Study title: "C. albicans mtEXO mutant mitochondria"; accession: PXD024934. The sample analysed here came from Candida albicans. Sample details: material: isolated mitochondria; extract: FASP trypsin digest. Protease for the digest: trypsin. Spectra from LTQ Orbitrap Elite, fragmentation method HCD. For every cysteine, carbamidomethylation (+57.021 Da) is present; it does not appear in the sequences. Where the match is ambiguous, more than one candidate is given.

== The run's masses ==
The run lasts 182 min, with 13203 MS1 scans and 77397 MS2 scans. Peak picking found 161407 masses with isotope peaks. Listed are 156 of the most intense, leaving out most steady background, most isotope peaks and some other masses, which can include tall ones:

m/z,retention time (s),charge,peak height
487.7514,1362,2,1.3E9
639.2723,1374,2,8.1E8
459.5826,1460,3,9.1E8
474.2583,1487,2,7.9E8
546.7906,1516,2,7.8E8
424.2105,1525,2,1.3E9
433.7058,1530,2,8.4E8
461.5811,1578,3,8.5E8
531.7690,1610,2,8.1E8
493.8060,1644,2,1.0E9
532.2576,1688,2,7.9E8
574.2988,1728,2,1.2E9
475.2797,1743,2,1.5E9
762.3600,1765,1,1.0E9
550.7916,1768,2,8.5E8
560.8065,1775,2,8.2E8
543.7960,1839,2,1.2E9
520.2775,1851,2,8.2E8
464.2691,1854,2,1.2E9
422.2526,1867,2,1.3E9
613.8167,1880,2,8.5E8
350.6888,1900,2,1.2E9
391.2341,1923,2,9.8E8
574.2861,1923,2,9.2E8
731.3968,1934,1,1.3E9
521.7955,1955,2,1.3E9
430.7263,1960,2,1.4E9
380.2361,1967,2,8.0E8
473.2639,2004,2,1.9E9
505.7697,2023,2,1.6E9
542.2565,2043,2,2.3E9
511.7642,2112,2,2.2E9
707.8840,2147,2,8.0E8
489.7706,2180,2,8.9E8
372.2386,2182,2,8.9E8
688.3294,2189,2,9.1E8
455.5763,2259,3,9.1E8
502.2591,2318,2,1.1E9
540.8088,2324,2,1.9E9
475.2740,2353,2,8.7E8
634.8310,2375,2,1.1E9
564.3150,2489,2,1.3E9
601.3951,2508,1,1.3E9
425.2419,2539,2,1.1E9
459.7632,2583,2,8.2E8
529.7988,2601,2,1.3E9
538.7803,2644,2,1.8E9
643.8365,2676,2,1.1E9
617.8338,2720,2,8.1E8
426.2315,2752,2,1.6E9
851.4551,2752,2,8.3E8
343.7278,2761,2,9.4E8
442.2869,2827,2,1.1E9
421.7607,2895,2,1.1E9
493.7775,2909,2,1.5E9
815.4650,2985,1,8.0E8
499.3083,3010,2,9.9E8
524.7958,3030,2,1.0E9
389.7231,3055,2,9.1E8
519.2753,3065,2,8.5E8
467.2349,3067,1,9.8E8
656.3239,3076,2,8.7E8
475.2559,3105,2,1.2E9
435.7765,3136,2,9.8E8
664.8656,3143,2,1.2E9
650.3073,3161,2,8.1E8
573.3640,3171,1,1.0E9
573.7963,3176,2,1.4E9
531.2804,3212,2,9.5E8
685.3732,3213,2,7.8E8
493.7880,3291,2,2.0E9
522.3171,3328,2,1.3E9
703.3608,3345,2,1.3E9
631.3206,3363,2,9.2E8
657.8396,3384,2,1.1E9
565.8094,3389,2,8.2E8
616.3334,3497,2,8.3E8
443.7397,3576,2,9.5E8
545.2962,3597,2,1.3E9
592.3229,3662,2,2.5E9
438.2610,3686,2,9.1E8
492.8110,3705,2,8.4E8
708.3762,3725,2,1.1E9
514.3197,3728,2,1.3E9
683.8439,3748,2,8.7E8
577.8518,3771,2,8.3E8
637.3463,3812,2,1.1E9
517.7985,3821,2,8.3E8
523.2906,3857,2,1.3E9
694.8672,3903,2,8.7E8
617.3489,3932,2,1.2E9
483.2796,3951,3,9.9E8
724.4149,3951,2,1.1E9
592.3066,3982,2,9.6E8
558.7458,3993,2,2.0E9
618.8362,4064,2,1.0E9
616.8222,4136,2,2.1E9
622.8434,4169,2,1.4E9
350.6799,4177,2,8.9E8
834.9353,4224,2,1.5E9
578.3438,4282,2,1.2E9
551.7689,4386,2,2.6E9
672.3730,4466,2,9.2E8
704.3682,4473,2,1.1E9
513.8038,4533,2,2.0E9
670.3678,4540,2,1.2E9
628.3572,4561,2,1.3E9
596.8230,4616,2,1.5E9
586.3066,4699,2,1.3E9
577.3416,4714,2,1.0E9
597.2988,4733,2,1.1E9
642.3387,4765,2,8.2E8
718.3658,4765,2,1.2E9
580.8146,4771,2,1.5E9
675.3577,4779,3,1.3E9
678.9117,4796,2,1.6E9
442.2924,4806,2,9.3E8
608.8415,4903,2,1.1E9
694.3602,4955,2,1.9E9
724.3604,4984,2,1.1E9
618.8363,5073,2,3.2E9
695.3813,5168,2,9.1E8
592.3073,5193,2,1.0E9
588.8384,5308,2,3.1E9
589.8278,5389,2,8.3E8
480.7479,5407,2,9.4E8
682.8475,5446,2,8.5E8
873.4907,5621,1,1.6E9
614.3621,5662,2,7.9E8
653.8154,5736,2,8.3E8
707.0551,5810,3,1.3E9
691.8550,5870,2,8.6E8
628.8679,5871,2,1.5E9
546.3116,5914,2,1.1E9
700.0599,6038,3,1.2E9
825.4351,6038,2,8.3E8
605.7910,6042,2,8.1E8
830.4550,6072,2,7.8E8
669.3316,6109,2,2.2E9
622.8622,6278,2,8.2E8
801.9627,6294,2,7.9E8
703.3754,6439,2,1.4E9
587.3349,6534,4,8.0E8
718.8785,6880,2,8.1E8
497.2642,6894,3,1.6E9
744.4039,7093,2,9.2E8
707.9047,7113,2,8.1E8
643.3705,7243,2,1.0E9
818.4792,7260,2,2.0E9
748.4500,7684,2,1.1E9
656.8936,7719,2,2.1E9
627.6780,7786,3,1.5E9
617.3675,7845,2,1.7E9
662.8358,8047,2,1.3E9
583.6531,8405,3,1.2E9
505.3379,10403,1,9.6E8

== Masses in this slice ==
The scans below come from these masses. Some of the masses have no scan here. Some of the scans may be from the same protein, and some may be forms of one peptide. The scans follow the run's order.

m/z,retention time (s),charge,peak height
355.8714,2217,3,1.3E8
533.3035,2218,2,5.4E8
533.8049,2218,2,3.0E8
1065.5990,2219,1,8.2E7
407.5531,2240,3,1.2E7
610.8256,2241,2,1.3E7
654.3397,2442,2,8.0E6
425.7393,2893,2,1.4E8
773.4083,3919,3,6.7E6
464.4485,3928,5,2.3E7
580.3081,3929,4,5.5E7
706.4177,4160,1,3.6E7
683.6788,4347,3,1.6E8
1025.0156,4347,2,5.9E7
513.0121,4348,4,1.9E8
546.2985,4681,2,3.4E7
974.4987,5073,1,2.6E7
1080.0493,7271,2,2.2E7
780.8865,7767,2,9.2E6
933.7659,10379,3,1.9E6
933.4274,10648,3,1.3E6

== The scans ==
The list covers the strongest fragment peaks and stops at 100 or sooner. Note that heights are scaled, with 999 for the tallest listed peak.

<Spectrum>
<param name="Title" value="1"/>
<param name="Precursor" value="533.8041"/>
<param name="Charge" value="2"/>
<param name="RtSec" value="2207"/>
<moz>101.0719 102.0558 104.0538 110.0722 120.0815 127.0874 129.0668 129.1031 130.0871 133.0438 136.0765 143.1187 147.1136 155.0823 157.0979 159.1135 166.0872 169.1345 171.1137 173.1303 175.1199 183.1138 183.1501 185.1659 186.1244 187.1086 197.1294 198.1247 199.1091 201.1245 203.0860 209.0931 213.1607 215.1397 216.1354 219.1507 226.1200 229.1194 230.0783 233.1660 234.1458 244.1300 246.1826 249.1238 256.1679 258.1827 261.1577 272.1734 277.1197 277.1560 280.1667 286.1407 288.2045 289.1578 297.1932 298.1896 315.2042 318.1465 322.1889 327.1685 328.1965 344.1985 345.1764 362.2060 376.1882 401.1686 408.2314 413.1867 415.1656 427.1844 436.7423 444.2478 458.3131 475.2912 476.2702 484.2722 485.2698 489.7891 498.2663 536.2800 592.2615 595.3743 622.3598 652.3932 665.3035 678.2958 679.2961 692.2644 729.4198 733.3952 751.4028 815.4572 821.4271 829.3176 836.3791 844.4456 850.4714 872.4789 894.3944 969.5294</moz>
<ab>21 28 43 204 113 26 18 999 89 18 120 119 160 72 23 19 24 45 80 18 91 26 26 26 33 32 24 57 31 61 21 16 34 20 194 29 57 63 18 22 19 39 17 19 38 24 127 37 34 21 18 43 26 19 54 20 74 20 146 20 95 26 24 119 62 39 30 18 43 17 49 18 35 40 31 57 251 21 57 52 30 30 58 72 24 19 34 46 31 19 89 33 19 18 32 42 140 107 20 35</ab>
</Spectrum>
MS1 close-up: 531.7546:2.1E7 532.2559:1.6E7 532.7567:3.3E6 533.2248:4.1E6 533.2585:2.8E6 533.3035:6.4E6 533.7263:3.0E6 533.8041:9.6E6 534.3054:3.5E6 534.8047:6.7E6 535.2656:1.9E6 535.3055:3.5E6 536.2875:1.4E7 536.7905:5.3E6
Labelled peaks:
147.11: y1 +K
261.16: y2 +N
362.21: y3 +T
475.29: y4 +L
622.36: y5 +F
751.40: y6 +E
850.47: y7 +V
489.79: y8(2+) +K
216.14: b2 +SK
315.20: b3 +V
444.25: b4 +E
129.10: y1-18
130.09: y1-17
244.13: y2-17
344.20: y3-18
345.18: y3-17
733.40: y6-18
198.12: b2-18
199.11: b2-17
297.19: b3-18
376.19: int(VEF)
102.06: immonium E
120.08: immonium F
Possible sequences:
  SKVEFLTNK isolated at M+1 0.99
From: ATP-dependent RNA helicase eIF4A (TIF1, P87206)

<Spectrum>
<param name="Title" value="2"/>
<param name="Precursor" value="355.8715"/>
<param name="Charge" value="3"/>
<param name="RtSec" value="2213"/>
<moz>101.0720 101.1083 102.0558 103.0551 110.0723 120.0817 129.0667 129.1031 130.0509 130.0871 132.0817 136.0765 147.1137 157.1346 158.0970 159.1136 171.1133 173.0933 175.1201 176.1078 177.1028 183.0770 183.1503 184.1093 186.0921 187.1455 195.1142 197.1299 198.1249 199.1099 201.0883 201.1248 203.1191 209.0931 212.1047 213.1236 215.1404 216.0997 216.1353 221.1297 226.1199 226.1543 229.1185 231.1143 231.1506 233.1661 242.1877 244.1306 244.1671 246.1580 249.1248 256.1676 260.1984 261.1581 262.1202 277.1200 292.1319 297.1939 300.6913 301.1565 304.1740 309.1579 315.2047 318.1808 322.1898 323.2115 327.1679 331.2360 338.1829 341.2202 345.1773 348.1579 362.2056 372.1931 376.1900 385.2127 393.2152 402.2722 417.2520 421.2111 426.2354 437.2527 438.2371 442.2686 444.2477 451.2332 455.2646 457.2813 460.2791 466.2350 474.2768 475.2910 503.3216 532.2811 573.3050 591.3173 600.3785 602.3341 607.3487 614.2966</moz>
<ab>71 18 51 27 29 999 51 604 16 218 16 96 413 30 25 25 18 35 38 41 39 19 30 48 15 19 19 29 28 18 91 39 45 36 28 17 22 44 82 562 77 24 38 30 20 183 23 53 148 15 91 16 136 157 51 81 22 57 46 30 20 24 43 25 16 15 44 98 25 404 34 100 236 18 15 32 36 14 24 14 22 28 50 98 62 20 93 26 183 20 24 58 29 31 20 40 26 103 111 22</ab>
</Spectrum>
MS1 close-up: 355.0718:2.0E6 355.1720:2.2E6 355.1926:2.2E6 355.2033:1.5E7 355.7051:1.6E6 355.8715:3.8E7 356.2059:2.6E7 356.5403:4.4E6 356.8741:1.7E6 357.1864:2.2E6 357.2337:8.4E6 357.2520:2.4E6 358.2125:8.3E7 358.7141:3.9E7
Labelled peaks:
147.11: y1 +K
261.16: y2 +N
362.21: y3 +T
475.29: y4 +L
216.14: b2 +SK
315.20: b3 +V
444.25: b4 +E
591.32: b5 +F
129.10: y1-18
130.09: y1-17
244.13: y2-17
345.18: y3-17
173.09: y3-17(2+)
457.28: y4-18
198.12: b2-18
199.11: b2-17
297.19: b3-18
426.24: b4-18
573.31: b5-18
376.19: int(VEF)
101.11: immonium K
102.06: immonium E
120.08: immonium F
Possible sequences:
  SKVEFLTNK 0.99
From: ATP-dependent RNA helicase eIF4A (TIF1, P87206)

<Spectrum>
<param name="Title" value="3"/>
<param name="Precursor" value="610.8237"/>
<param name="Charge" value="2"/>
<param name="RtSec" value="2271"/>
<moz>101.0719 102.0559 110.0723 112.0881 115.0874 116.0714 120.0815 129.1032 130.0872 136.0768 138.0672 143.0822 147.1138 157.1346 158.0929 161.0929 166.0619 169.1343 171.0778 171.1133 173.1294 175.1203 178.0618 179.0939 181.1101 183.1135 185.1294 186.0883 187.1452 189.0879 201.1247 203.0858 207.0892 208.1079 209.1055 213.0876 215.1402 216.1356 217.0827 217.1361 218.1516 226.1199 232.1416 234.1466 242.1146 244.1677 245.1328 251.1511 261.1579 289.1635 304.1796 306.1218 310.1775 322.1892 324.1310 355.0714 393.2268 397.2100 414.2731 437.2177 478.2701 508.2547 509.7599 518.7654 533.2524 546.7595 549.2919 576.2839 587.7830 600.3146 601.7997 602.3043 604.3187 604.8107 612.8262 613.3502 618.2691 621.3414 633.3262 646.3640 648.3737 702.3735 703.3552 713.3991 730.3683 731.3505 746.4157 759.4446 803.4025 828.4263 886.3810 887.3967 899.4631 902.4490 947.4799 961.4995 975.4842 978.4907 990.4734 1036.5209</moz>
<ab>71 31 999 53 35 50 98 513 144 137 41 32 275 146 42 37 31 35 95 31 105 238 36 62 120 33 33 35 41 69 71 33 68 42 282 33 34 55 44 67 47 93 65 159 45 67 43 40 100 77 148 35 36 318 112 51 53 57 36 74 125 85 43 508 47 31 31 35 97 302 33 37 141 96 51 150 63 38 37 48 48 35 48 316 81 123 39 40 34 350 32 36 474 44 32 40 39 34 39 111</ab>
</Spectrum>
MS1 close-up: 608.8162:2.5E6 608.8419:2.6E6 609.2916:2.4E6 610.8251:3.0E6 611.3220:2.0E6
Labelled peaks:
175.12: y1 +R
600.31: y5
713.40: y6 +L
828.43: y7 +D
899.46: y8 +A
1036.52: y9 +H
518.77: y9(2+)
185.13: b2 +AI
322.19: b3 +H
393.23: b4 +A
508.25: b5 +D
621.34: b6 +L
158.09: y1-17
509.76: y9-18(2+)
304.18: b3-18
157.13: a2
181.11: int(HA-28)
209.11: int(HA)
226.12: int(PQ)
251.15: int(IH)
324.13: int(HAD)
397.21: int(ADLP)
437.22: int(IHAD)
101.07: immonium Q
102.06: immonium E
110.07: immonium H
112.09: immonium R-17
Possible sequences:
  AIHADLPQAER 0.99
From: ATP-dependent RNA helicase eIF4A (TIF1, P87206)

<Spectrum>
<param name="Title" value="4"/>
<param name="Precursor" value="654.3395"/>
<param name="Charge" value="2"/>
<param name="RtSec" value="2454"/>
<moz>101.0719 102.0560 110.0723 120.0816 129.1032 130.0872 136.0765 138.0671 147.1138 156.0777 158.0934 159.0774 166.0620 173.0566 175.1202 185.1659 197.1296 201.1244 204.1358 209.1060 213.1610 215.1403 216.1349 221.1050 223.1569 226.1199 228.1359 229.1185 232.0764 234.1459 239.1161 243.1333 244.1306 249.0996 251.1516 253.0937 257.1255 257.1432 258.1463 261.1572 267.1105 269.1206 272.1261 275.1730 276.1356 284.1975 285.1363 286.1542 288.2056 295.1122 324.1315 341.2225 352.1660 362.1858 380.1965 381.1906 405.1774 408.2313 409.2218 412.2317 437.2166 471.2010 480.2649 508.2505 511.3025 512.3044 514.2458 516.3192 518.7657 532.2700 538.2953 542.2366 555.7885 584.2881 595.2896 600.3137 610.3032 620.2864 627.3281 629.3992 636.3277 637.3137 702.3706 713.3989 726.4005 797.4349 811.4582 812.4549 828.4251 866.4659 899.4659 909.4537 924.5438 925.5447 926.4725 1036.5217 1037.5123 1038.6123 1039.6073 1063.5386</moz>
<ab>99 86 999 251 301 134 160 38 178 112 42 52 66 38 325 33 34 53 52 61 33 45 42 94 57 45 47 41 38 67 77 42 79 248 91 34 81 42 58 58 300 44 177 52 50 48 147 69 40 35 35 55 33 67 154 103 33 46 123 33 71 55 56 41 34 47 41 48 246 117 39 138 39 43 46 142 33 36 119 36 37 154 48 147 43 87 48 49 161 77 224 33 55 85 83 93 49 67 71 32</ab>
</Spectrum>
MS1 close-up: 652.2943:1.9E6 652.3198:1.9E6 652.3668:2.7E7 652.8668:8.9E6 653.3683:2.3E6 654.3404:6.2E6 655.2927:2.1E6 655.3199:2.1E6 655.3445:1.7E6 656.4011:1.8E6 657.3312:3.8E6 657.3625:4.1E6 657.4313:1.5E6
Against scan 3, the neutral mass is about 87.03 Da heavier. Recurring here: that scan's y1, y5, y6, y7, y8, y9 and y9(2+). Moved by the same mass: that scan's b3 to 409.22 (b4 here), b4 to 480.26 (b5 here), b5 to 595.29 (b6 here).
Labelled peaks:
175.12: y1 +R
600.31: y5
713.40: y6 +L
828.43: y7 +D
899.47: y8 +A
1036.52: y9 +H
518.77: y9(2+)
159.08: b2 +SA
409.22: b4 +IH
480.26: b5 +A
595.29: b6 +D
158.09: y1-17
286.15: y2-18
324.13: int(HAD)
437.22: int(IHAD)
101.07: immonium Q
102.06: immonium E
110.07: immonium H
Possible sequences:
  SAIHADLPQAER 0.99
From: ATP-dependent RNA helicase eIF4A (TIF1, P87206)

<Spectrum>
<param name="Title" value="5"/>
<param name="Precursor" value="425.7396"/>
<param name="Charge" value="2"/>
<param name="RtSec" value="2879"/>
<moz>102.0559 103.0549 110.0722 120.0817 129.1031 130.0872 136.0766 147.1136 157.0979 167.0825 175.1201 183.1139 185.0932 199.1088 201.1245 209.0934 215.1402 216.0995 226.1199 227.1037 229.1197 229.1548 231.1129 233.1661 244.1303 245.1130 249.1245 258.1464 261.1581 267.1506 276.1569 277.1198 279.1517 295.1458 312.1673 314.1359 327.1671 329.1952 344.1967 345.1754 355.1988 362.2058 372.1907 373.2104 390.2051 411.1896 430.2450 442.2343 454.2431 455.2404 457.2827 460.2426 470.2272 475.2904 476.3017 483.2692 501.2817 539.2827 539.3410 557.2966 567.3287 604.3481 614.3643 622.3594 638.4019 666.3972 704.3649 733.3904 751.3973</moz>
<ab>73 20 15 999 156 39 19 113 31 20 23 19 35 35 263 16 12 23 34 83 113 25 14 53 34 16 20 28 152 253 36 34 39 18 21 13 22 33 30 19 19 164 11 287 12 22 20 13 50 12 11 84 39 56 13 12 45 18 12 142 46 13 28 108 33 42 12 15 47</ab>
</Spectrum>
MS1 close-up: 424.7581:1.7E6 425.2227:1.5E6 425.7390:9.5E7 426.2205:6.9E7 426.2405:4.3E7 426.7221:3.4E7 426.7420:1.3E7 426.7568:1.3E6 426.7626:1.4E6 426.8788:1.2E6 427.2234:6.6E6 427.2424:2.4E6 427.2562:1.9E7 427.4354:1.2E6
Against scan 2, the neutral mass is about 215.13 Da lighter. Shared peaks include scan 2's y1, y2, y3 and y4. Shifted by that mass: that scan's b4 to 229.12 (b2 here).
Labelled peaks:
147.11: y1 +K
261.16: y2 +N
362.21: y3 +T
475.29: y4 +L
622.36: y5 +F
751.40: y6 +E
229.12: b2 +VE
704.36: b6
129.10: y1-18
130.09: y1-17
244.13: y2-17
344.20: y3-18
345.18: y3-17
457.28: y4-18
604.35: y5-18
733.39: y6-18
201.12: a2
215.14: int(LT)
216.10: int(TN)
249.12: int(EF-28)
277.12: int(EF)
390.21: int(EFL)
102.06: immonium E
120.08: immonium F
Possible sequences:
  VEFLTNK 0.99
From: ATP-dependent RNA helicase eIF4A (TIF1, P87206)

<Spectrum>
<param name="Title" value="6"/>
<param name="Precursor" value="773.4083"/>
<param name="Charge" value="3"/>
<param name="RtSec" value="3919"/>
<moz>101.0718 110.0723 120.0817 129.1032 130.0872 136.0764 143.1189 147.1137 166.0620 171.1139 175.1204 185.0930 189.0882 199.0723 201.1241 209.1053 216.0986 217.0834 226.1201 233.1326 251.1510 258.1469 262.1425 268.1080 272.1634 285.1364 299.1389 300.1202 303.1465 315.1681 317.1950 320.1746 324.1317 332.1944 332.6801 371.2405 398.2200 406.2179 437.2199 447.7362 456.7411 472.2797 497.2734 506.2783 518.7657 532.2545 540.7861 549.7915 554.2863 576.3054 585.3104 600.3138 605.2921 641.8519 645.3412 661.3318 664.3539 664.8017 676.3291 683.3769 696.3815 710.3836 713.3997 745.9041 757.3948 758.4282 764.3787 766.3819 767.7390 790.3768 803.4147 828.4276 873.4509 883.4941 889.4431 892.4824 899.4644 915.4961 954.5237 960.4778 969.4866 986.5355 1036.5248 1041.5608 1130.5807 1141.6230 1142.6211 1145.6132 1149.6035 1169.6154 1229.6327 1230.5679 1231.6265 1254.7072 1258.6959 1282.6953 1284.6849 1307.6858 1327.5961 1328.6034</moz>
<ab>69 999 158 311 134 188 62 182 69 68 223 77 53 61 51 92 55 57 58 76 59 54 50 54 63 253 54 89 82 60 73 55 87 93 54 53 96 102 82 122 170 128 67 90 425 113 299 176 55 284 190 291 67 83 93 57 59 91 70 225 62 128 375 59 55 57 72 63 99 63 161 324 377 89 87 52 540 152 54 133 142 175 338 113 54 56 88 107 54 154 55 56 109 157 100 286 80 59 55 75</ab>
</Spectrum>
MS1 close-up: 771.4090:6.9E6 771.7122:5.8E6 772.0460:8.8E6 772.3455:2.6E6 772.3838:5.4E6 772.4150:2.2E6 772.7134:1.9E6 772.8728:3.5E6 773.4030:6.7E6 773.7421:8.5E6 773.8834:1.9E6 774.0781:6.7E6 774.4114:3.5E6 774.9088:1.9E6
Against scan 4, this peptide measures about 1010.54 Da heavier. Shared peaks include that scan's y1, y5, y6, y7, y8, y9 and y9(2+). Shifted by that mass: that scan's b2 to 1169.62 (b10 here).
Labelled peaks:
175.12: y1 +R
600.31: y5
713.40: y6 +L
828.43: y7 +D
899.46: y8 +A
1036.52: y9 +H
518.77: y9(2+)
1149.60: y10 +I
1307.69: y12 +SA
664.35: b5
332.68: b5(2+)
406.22: b6(2+) +F
456.74: b7(2+) +T
506.28: b8(2+) +V
549.79: b9(2+) +S
1169.62: b10 +A
585.31: b10(2+)
1282.70: b11 +I
641.85: b11(2+)
710.38: b12(2+) +H
745.90: b13(2+) +A
803.41: b14(2+) +D
645.34: y12-18(2+)
447.74: b7-18(2+)
497.27: b8-18(2+)
540.79: b9-18(2+)
576.31: b10-18(2+)
371.24: a3
1141.62: a10
1254.71: a11
767.74: parent-17(3+)
201.12: int(TV)
209.11: int(HA)
226.12: int(PQ)
251.15: int(IH)
258.15: int(VSA)
272.16: int(SAI)
285.14: int(HF)
324.13: int(HAD)
437.22: int(IHAD)
101.07: immonium Q
110.07: immonium H
120.08: immonium F
Possible sequences:
  LREQHFTVSAIHADLPQAER 0.99
From: ATP-dependent RNA helicase eIF4A (TIF1, P87206)

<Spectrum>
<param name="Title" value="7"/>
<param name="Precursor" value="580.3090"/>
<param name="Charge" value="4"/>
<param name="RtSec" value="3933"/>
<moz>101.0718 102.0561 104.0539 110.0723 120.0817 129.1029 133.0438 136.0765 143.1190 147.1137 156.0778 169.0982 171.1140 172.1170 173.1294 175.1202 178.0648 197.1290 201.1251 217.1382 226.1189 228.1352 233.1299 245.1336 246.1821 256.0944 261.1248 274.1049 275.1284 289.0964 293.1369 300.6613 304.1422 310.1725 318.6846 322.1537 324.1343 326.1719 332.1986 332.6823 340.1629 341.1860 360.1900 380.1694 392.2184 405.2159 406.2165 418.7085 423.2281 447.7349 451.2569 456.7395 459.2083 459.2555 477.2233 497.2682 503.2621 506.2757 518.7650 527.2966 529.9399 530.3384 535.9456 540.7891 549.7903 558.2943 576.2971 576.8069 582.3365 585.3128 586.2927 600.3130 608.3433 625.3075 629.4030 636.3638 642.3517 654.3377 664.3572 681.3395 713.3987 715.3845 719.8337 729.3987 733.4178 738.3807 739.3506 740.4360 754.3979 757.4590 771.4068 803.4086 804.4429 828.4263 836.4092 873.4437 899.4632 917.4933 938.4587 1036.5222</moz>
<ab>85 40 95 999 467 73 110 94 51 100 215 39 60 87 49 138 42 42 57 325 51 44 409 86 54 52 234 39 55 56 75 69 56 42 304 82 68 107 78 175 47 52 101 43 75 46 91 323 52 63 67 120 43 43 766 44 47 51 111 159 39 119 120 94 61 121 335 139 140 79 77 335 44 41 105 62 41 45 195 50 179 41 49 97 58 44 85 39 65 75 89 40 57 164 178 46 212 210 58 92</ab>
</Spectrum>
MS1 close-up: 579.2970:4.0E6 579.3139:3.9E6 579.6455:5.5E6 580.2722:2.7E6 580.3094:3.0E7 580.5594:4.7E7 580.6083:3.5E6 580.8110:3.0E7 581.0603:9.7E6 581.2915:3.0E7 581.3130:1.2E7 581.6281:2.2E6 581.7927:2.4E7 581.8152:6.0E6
The same neutral mass as scan 6, at another charge and at about the same time. Shared peaks include that scan's b14(2+), y1, y5, y6, y7, y8, y9 and y9(2+).
Labelled peaks:
175.12: y1 +R
503.26: y4 +QAE
600.31: y5 +P
300.66: y5(2+)
713.40: y6 +L
828.43: y7 +D
899.46: y8 +A
1036.52: y9 +H
518.77: y9(2+)
654.34: y12(2+) +SAI
754.40: y14(2+) +TV
527.30: b4
664.36: b5 +H
332.68: b5(2+)
406.22: b6(2+) +F
456.74: b7(2+) +T
506.28: b8(2+) +V
549.79: b9(2+) +S
585.31: b10(2+) +A
803.41: b14(2+)
535.95: b14(3+)
447.73: b7-18(2+)
497.27: b8-18(2+)
540.79: b9-18(2+)
636.36: a5
324.13: int(HAD)
326.17: int(DLP)
101.07: immonium Q
102.06: immonium E
110.07: immonium H
120.08: immonium F
Possible sequences:
  LREQHFTVSAIHADLPQAER 0.99
From: ATP-dependent RNA helicase eIF4A (TIF1, P87206)

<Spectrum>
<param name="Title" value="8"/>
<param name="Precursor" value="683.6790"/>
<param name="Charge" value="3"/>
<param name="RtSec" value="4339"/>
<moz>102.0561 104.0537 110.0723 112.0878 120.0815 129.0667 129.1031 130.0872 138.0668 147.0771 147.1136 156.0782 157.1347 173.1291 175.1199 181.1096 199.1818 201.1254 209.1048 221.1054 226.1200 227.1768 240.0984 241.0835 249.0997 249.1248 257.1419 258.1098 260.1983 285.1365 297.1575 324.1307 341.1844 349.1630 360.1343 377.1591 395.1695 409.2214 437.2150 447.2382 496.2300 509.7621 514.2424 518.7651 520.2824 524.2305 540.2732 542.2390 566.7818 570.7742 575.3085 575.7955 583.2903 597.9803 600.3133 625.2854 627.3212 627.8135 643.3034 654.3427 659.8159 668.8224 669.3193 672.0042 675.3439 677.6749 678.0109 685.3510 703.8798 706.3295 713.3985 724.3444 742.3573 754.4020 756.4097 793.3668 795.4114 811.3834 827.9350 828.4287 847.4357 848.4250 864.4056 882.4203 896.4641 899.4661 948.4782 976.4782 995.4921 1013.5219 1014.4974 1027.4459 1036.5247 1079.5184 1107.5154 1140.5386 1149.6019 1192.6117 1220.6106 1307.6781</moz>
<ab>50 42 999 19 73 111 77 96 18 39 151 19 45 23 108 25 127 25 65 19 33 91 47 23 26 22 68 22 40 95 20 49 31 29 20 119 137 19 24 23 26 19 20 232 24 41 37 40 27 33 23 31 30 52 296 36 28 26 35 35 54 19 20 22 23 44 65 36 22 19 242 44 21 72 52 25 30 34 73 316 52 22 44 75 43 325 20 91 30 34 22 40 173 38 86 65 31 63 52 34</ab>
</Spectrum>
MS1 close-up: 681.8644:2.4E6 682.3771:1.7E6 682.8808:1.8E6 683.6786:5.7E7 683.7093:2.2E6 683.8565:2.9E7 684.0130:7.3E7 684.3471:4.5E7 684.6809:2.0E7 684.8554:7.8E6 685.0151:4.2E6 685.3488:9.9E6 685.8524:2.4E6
Compared with scan 6, this peptide measures about 269.19 Da lighter. Shared peaks include scan 6's y5, y6, y7, y8, y9, y9(2+), y10 and y12. Shifted by that mass, divided by the ion's charge: that scan's b5 to 395.17 (b3 here), b14(2+) to 668.82 (b12(2+) here).
Labelled peaks:
175.12: y1 +R
600.31: y5
713.40: y6 +L
828.43: y7 +D
899.47: y8 +A
1036.52: y9 +H
518.77: y9(2+)
1149.60: y10 +I
575.31: y10(2+)
1307.68: y12 +SA
654.34: y12(2+)
703.88: y13(2+) +V
754.40: y14(2+) +T
827.94: y15(2+) +F
896.46: y16(2+) +H
597.98: y16(3+)
258.11: b2 +EQ
395.17: b3 +H
542.24: b4 +F
742.36: b6 +TV
668.82: b12(2+)
583.29: y5-17
509.76: y9-18(2+)
240.10: b2-18
241.08: b2-17
377.16: b3-18
524.23: b4-18
724.34: b6-18
811.38: b7-18
882.42: b8-18
995.49: b9-18
566.78: b10-18(2+)
659.82: b12-18(2+)
102.06: a1
514.24: a4
677.67: parent-18(3+)
678.01: parent-17(3+)
173.13: int(TV-28)
181.11: int(HA-28)
201.13: int(TV)
209.10: int(HA)
226.12: int(PQ)
249.12: int(FT)
257.14: int(HF-28)
285.14: int(HF)
297.16: int(PQA)
324.13: int(HAD)
409.22: int(SAIH)
437.22: int(IHAD)
110.07: immonium H
112.09: immonium R-17
120.08: immonium F
669.32: b12(2+) iso1
Possible sequences:
  EQHFTVSAIHADLPQAER 0.99
From: ATP-dependent RNA helicase eIF4A (TIF1, P87206)

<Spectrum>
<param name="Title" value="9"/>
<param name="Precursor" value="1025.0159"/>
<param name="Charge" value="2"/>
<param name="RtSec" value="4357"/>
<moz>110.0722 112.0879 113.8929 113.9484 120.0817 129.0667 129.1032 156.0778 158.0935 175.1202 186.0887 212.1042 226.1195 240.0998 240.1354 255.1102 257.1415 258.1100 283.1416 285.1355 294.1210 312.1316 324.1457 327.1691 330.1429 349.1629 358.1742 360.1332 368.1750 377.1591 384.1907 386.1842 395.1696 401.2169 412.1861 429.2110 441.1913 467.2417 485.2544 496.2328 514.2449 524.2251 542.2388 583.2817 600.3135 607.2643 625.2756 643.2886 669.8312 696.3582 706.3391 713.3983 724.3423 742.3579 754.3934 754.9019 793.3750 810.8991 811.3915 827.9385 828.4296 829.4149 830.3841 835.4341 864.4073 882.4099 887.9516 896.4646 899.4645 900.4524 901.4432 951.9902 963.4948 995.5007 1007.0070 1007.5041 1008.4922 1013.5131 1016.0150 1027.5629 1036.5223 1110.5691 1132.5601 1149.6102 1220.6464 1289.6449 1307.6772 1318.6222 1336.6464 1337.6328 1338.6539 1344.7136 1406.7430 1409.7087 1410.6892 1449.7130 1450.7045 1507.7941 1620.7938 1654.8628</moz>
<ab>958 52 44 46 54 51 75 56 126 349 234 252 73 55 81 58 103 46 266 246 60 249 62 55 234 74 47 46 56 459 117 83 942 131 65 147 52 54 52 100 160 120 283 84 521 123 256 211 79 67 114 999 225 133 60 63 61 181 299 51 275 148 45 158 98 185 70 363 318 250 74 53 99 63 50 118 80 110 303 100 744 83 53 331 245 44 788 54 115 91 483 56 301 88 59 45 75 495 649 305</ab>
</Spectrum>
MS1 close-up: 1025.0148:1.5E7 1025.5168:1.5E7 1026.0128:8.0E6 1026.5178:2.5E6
Same neutral mass as scan 8, at another charge and at about the same time. Shared peaks include scan 8's y6, y7, y8, y9, y10, y12, y15(2+) and y16(2+).
Labelled peaks:
175.12: y1 +R
600.31: y5
713.40: y6 +L
828.43: y7 +D
899.46: y8 +A
1036.52: y9 +H
1149.61: y10 +I
1220.65: y11 +A
1307.68: y12 +S
1406.74: y13 +V
1507.79: y14 +T
1654.86: y15 +F
827.94: y15(2+)
896.46: y16(2+) +H
258.11: b2 +EQ
395.17: b3 +H
542.24: b4 +F
643.29: b5 +T
742.36: b6 +V
1013.51: b9 +SAI
1336.65: b12 +HAD
1449.71: b13 +L
158.09: y1-17
358.17: y3-17
485.25: y4-18
583.28: y5-17
811.39: y7-17
887.95: y16-17(2+)
951.99: y17-17(2+)
240.10: b2-18
377.16: b3-18
524.23: b4-18
625.28: b5-18
724.34: b6-18
882.41: b8-18
995.50: b9-18
1132.56: b10-18
1318.62: b12-18
829.41: b15-17(2+)
514.24: a4
1016.02: parent-18(2+)
226.12: int(PQ)
257.14: int(HF-28)
285.14: int(HF)
368.18: int(HFT-18)
386.18: int(HFT)
110.07: immonium H
112.09: immonium R-17
120.08: immonium F
1450.70: b13 iso1
Possible sequences:
  EQHFTVSAIHADLPQAER 0.99
From: ATP-dependent RNA helicase eIF4A (TIF1, P87206)

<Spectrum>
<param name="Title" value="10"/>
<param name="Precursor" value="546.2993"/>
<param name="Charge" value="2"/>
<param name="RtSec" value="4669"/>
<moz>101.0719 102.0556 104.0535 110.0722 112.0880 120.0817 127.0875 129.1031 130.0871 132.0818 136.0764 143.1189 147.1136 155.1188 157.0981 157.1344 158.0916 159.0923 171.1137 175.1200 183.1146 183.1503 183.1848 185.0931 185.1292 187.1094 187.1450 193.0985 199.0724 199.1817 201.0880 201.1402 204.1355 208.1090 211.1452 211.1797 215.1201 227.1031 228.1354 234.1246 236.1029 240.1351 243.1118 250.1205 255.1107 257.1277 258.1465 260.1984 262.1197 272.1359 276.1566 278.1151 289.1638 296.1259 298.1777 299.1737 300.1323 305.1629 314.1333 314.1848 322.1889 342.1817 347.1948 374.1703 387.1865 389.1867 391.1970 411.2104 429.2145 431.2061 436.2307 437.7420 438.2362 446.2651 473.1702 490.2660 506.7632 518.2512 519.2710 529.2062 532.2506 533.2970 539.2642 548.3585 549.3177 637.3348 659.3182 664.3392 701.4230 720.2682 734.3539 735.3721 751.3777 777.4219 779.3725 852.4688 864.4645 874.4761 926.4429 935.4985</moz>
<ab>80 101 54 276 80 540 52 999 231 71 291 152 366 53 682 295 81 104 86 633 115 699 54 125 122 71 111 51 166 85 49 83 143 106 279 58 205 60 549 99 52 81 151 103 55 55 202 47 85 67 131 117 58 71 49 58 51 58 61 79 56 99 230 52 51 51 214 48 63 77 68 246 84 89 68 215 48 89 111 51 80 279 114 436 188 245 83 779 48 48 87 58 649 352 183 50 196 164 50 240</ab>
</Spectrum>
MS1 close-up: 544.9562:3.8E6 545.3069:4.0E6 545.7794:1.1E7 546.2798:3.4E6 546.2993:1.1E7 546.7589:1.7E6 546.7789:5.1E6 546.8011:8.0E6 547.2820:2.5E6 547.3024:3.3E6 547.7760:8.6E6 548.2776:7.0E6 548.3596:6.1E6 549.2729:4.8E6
Labelled peaks:
175.12: y1 +R
391.20: y3 +TD
490.27: y4 +V
637.33: y5 +F
751.38: y6 +N
864.46: y7 +I
935.50: y8 +A
157.10: b2 +GV
228.14: b3 +A
158.09: y1-17
272.14: y2-18
374.17: y3-17
734.35: y6-17
438.24: b5-17
129.10: a2
299.17: int(AIN)
112.09: immonium R-17
120.08: immonium F
Possible sequences:
  GVAINFVTDR 0.99
From: ATP-dependent RNA helicase eIF4A (TIF1, P87206)

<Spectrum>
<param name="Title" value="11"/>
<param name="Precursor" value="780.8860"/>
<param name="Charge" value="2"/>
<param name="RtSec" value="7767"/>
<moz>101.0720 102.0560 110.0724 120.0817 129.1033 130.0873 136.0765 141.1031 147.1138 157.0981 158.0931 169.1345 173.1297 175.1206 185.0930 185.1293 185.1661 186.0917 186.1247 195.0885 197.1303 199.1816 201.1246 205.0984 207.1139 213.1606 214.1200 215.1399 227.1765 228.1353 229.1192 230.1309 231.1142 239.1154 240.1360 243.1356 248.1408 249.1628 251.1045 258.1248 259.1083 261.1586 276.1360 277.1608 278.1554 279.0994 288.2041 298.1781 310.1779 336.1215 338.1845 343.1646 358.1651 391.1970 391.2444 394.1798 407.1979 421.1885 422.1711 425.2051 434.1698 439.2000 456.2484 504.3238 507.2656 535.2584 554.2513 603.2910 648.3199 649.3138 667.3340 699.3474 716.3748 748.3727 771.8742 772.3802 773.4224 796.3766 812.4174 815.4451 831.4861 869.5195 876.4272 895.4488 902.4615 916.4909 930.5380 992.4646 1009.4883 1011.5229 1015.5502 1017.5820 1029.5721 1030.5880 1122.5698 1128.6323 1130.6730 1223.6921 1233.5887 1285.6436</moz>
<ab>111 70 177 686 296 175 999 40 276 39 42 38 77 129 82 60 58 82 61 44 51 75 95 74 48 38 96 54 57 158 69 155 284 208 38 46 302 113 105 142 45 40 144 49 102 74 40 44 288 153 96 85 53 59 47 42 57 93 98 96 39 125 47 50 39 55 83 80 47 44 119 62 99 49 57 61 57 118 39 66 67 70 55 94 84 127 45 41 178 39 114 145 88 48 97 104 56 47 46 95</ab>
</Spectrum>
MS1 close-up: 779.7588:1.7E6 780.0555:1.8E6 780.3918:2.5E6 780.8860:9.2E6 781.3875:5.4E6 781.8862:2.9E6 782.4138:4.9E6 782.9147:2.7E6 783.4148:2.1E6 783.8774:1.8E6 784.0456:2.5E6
Labelled peaks:
147.11: y1 +K
310.18: y2 +Y
425.21: y3 +D
554.25: y4 +E
667.33: y5 +L
796.38: y6 +E
895.45: y7 +V
1009.49: y8 +N
1122.57: y9 +I
1285.64: y10 +Y
276.14: b2 +QF
439.20: b3 +Y
129.10: y1-18
130.09: y1-17
407.20: y3-18
992.46: y8-17
258.12: b2-18
259.11: b2-17
421.19: b3-18
422.17: b3-17
535.26: b4-17
648.32: b5-18
748.37: b6-17
876.43: b7-18
1233.59: b10-18
101.07: a1
248.14: a2
772.38: parent-17(2+)
186.12: int(NV-28)
201.12: int(VE-28)
214.12: int(NV)
215.14: int(EL-28)
228.14: int(IN)
229.12: int(VE)
243.14: int(EL)
251.10: int(DY-28)
279.10: int(DY)
343.16: int(NVE)
358.17: int(LED)
391.20: int(YIN)
456.25: int(INVE)
102.06: immonium E
120.08: immonium F
136.08: immonium Y
Possible sequences:
  QFYINVELEDYK 0.99
From: ATP-dependent RNA helicase eIF4A (TIF1, P87206)

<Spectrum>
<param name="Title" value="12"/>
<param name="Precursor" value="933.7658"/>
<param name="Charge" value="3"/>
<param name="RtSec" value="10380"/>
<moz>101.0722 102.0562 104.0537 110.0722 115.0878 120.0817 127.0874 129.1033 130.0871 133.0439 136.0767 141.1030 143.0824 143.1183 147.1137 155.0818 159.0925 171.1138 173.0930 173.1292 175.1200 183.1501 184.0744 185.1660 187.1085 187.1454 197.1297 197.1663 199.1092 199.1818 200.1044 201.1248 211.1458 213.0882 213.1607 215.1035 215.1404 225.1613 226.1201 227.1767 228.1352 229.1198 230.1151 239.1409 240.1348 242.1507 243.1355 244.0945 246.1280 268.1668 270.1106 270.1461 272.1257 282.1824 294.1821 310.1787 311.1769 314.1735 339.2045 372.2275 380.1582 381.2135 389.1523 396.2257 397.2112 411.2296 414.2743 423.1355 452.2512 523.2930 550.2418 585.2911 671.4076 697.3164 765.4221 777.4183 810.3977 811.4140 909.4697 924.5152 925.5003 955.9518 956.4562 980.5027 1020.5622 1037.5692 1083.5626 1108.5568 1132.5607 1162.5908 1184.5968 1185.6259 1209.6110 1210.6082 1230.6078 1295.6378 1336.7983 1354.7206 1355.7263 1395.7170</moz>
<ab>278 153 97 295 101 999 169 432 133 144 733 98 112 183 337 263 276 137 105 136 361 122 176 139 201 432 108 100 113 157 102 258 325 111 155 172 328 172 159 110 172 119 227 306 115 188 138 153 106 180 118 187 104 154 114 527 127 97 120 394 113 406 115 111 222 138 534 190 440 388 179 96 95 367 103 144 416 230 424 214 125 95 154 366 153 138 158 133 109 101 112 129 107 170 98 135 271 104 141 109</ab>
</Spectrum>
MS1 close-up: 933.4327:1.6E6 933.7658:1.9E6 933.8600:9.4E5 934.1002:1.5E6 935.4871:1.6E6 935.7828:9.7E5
Labelled peaks:
175.12: y1 +R
550.24: y4 +CNT
697.32: y5 +F
810.40: y6 +I
909.47: y7 +V
980.50: y8 +A
1108.56: y9 +Q
1209.61: y10 +T
1395.72: y12 +SV
423.14: b3 +FDC
389.15: int(DCL)
101.07: immonium Q
120.08: immonium F
133.04: immonium C(cam)
136.08: immonium Y
1210.61: y10 iso1
Possible sequences:
  FDCLCDLYDSISVTQAVIFCNTR isolated at M+2 0.90
From: ATP-dependent RNA helicase eIF4A (TIF1, P87206)

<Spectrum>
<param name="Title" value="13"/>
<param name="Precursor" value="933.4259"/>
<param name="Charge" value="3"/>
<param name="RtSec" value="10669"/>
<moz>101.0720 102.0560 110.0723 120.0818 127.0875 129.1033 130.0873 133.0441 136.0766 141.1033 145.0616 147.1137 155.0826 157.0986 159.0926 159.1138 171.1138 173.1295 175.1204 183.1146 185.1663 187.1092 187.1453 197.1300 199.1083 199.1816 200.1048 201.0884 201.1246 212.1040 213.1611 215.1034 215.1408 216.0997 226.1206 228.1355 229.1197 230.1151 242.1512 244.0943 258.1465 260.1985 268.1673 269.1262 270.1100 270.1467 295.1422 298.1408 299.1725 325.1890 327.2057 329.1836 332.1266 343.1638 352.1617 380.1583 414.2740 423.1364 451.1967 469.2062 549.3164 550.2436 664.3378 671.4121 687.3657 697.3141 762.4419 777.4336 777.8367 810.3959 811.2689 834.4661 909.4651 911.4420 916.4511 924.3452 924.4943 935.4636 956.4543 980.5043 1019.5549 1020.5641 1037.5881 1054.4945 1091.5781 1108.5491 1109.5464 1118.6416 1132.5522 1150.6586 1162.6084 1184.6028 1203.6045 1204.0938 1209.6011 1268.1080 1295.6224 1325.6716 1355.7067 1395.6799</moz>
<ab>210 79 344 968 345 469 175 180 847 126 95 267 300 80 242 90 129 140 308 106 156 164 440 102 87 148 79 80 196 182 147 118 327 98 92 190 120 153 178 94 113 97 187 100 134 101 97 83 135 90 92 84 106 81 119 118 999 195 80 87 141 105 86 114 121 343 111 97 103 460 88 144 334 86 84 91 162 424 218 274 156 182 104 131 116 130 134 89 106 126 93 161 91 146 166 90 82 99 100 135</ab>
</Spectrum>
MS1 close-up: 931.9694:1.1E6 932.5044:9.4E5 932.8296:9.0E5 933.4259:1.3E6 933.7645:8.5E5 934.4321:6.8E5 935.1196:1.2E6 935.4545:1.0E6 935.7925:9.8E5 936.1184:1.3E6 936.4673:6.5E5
Labelled peaks:
175.12: y1 +R
550.24: y4 +CNT
697.31: y5 +F
810.40: y6 +I
909.47: y7 +V
980.50: y8 +A
1108.55: y9 +Q
1209.60: y10 +T
1395.68: y12 +SV
1268.11: y21(2+)
423.14: b3 +FDC
811.27: b6 +LCD
924.35: b7 +L
299.17: int(QAV)
329.18: int(VTQ)
101.07: immonium Q
120.08: immonium F
133.04: immonium C(cam)
136.08: immonium Y
1109.55: y9 iso1
Possible sequences:
  FDCLCDLYDSISVTQAVIFCNTR isolated at M+1 0.70
  FDCLCDLYDSISVTQ(+0.98)AVIFCNTR 0.20
Deamidation and a 13C precursor both add about 1 Da.
From: ATP-dependent RNA helicase eIF4A (TIF1, P87206)

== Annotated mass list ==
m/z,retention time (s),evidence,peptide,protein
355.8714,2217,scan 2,SKVEFLTNK,TIF1
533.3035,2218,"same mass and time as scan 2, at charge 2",SKVEFLTNK,TIF1
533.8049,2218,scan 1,SKVEFLTNK isolated at M+1,TIF1
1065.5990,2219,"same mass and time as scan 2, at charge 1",SKVEFLTNK,TIF1
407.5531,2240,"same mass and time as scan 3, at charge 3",AIHADLPQAER,TIF1
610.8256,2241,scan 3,AIHADLPQAER,TIF1
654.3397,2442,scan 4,SAIHADLPQAER,TIF1
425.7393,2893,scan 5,VEFLTNK,TIF1
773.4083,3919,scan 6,LREQHFTVSAIHADLPQAER,TIF1
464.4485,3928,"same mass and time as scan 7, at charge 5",LREQHFTVSAIHADLPQAER,TIF1
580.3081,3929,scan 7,LREQHFTVSAIHADLPQAER,TIF1
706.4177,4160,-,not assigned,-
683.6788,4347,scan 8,EQHFTVSAIHADLPQAER,TIF1
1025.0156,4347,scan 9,EQHFTVSAIHADLPQAER,TIF1
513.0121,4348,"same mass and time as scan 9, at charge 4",EQHFTVSAIHADLPQAER,TIF1
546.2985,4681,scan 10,GVAINFVTDR,TIF1
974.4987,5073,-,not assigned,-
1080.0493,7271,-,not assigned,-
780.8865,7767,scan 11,QFYINVELEDYK,TIF1
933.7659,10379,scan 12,FDCLCDLYDSISVTQAVIFCNTR isolated at M+2,TIF1
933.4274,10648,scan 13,FDCLCDLYDSISVTQAVIFCNTR isolated at M+1 (uncertain),TIF1

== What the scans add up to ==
- Scans 1, 2, 3, 4, 5, 6, 7, 8, 9, 10, 11, 12 and 13: 9 peptides of ATP-dependent RNA helicase eIF4A (TIF1, P87206). These scans cover residues 238-301 and 360-369 of its 397 residues.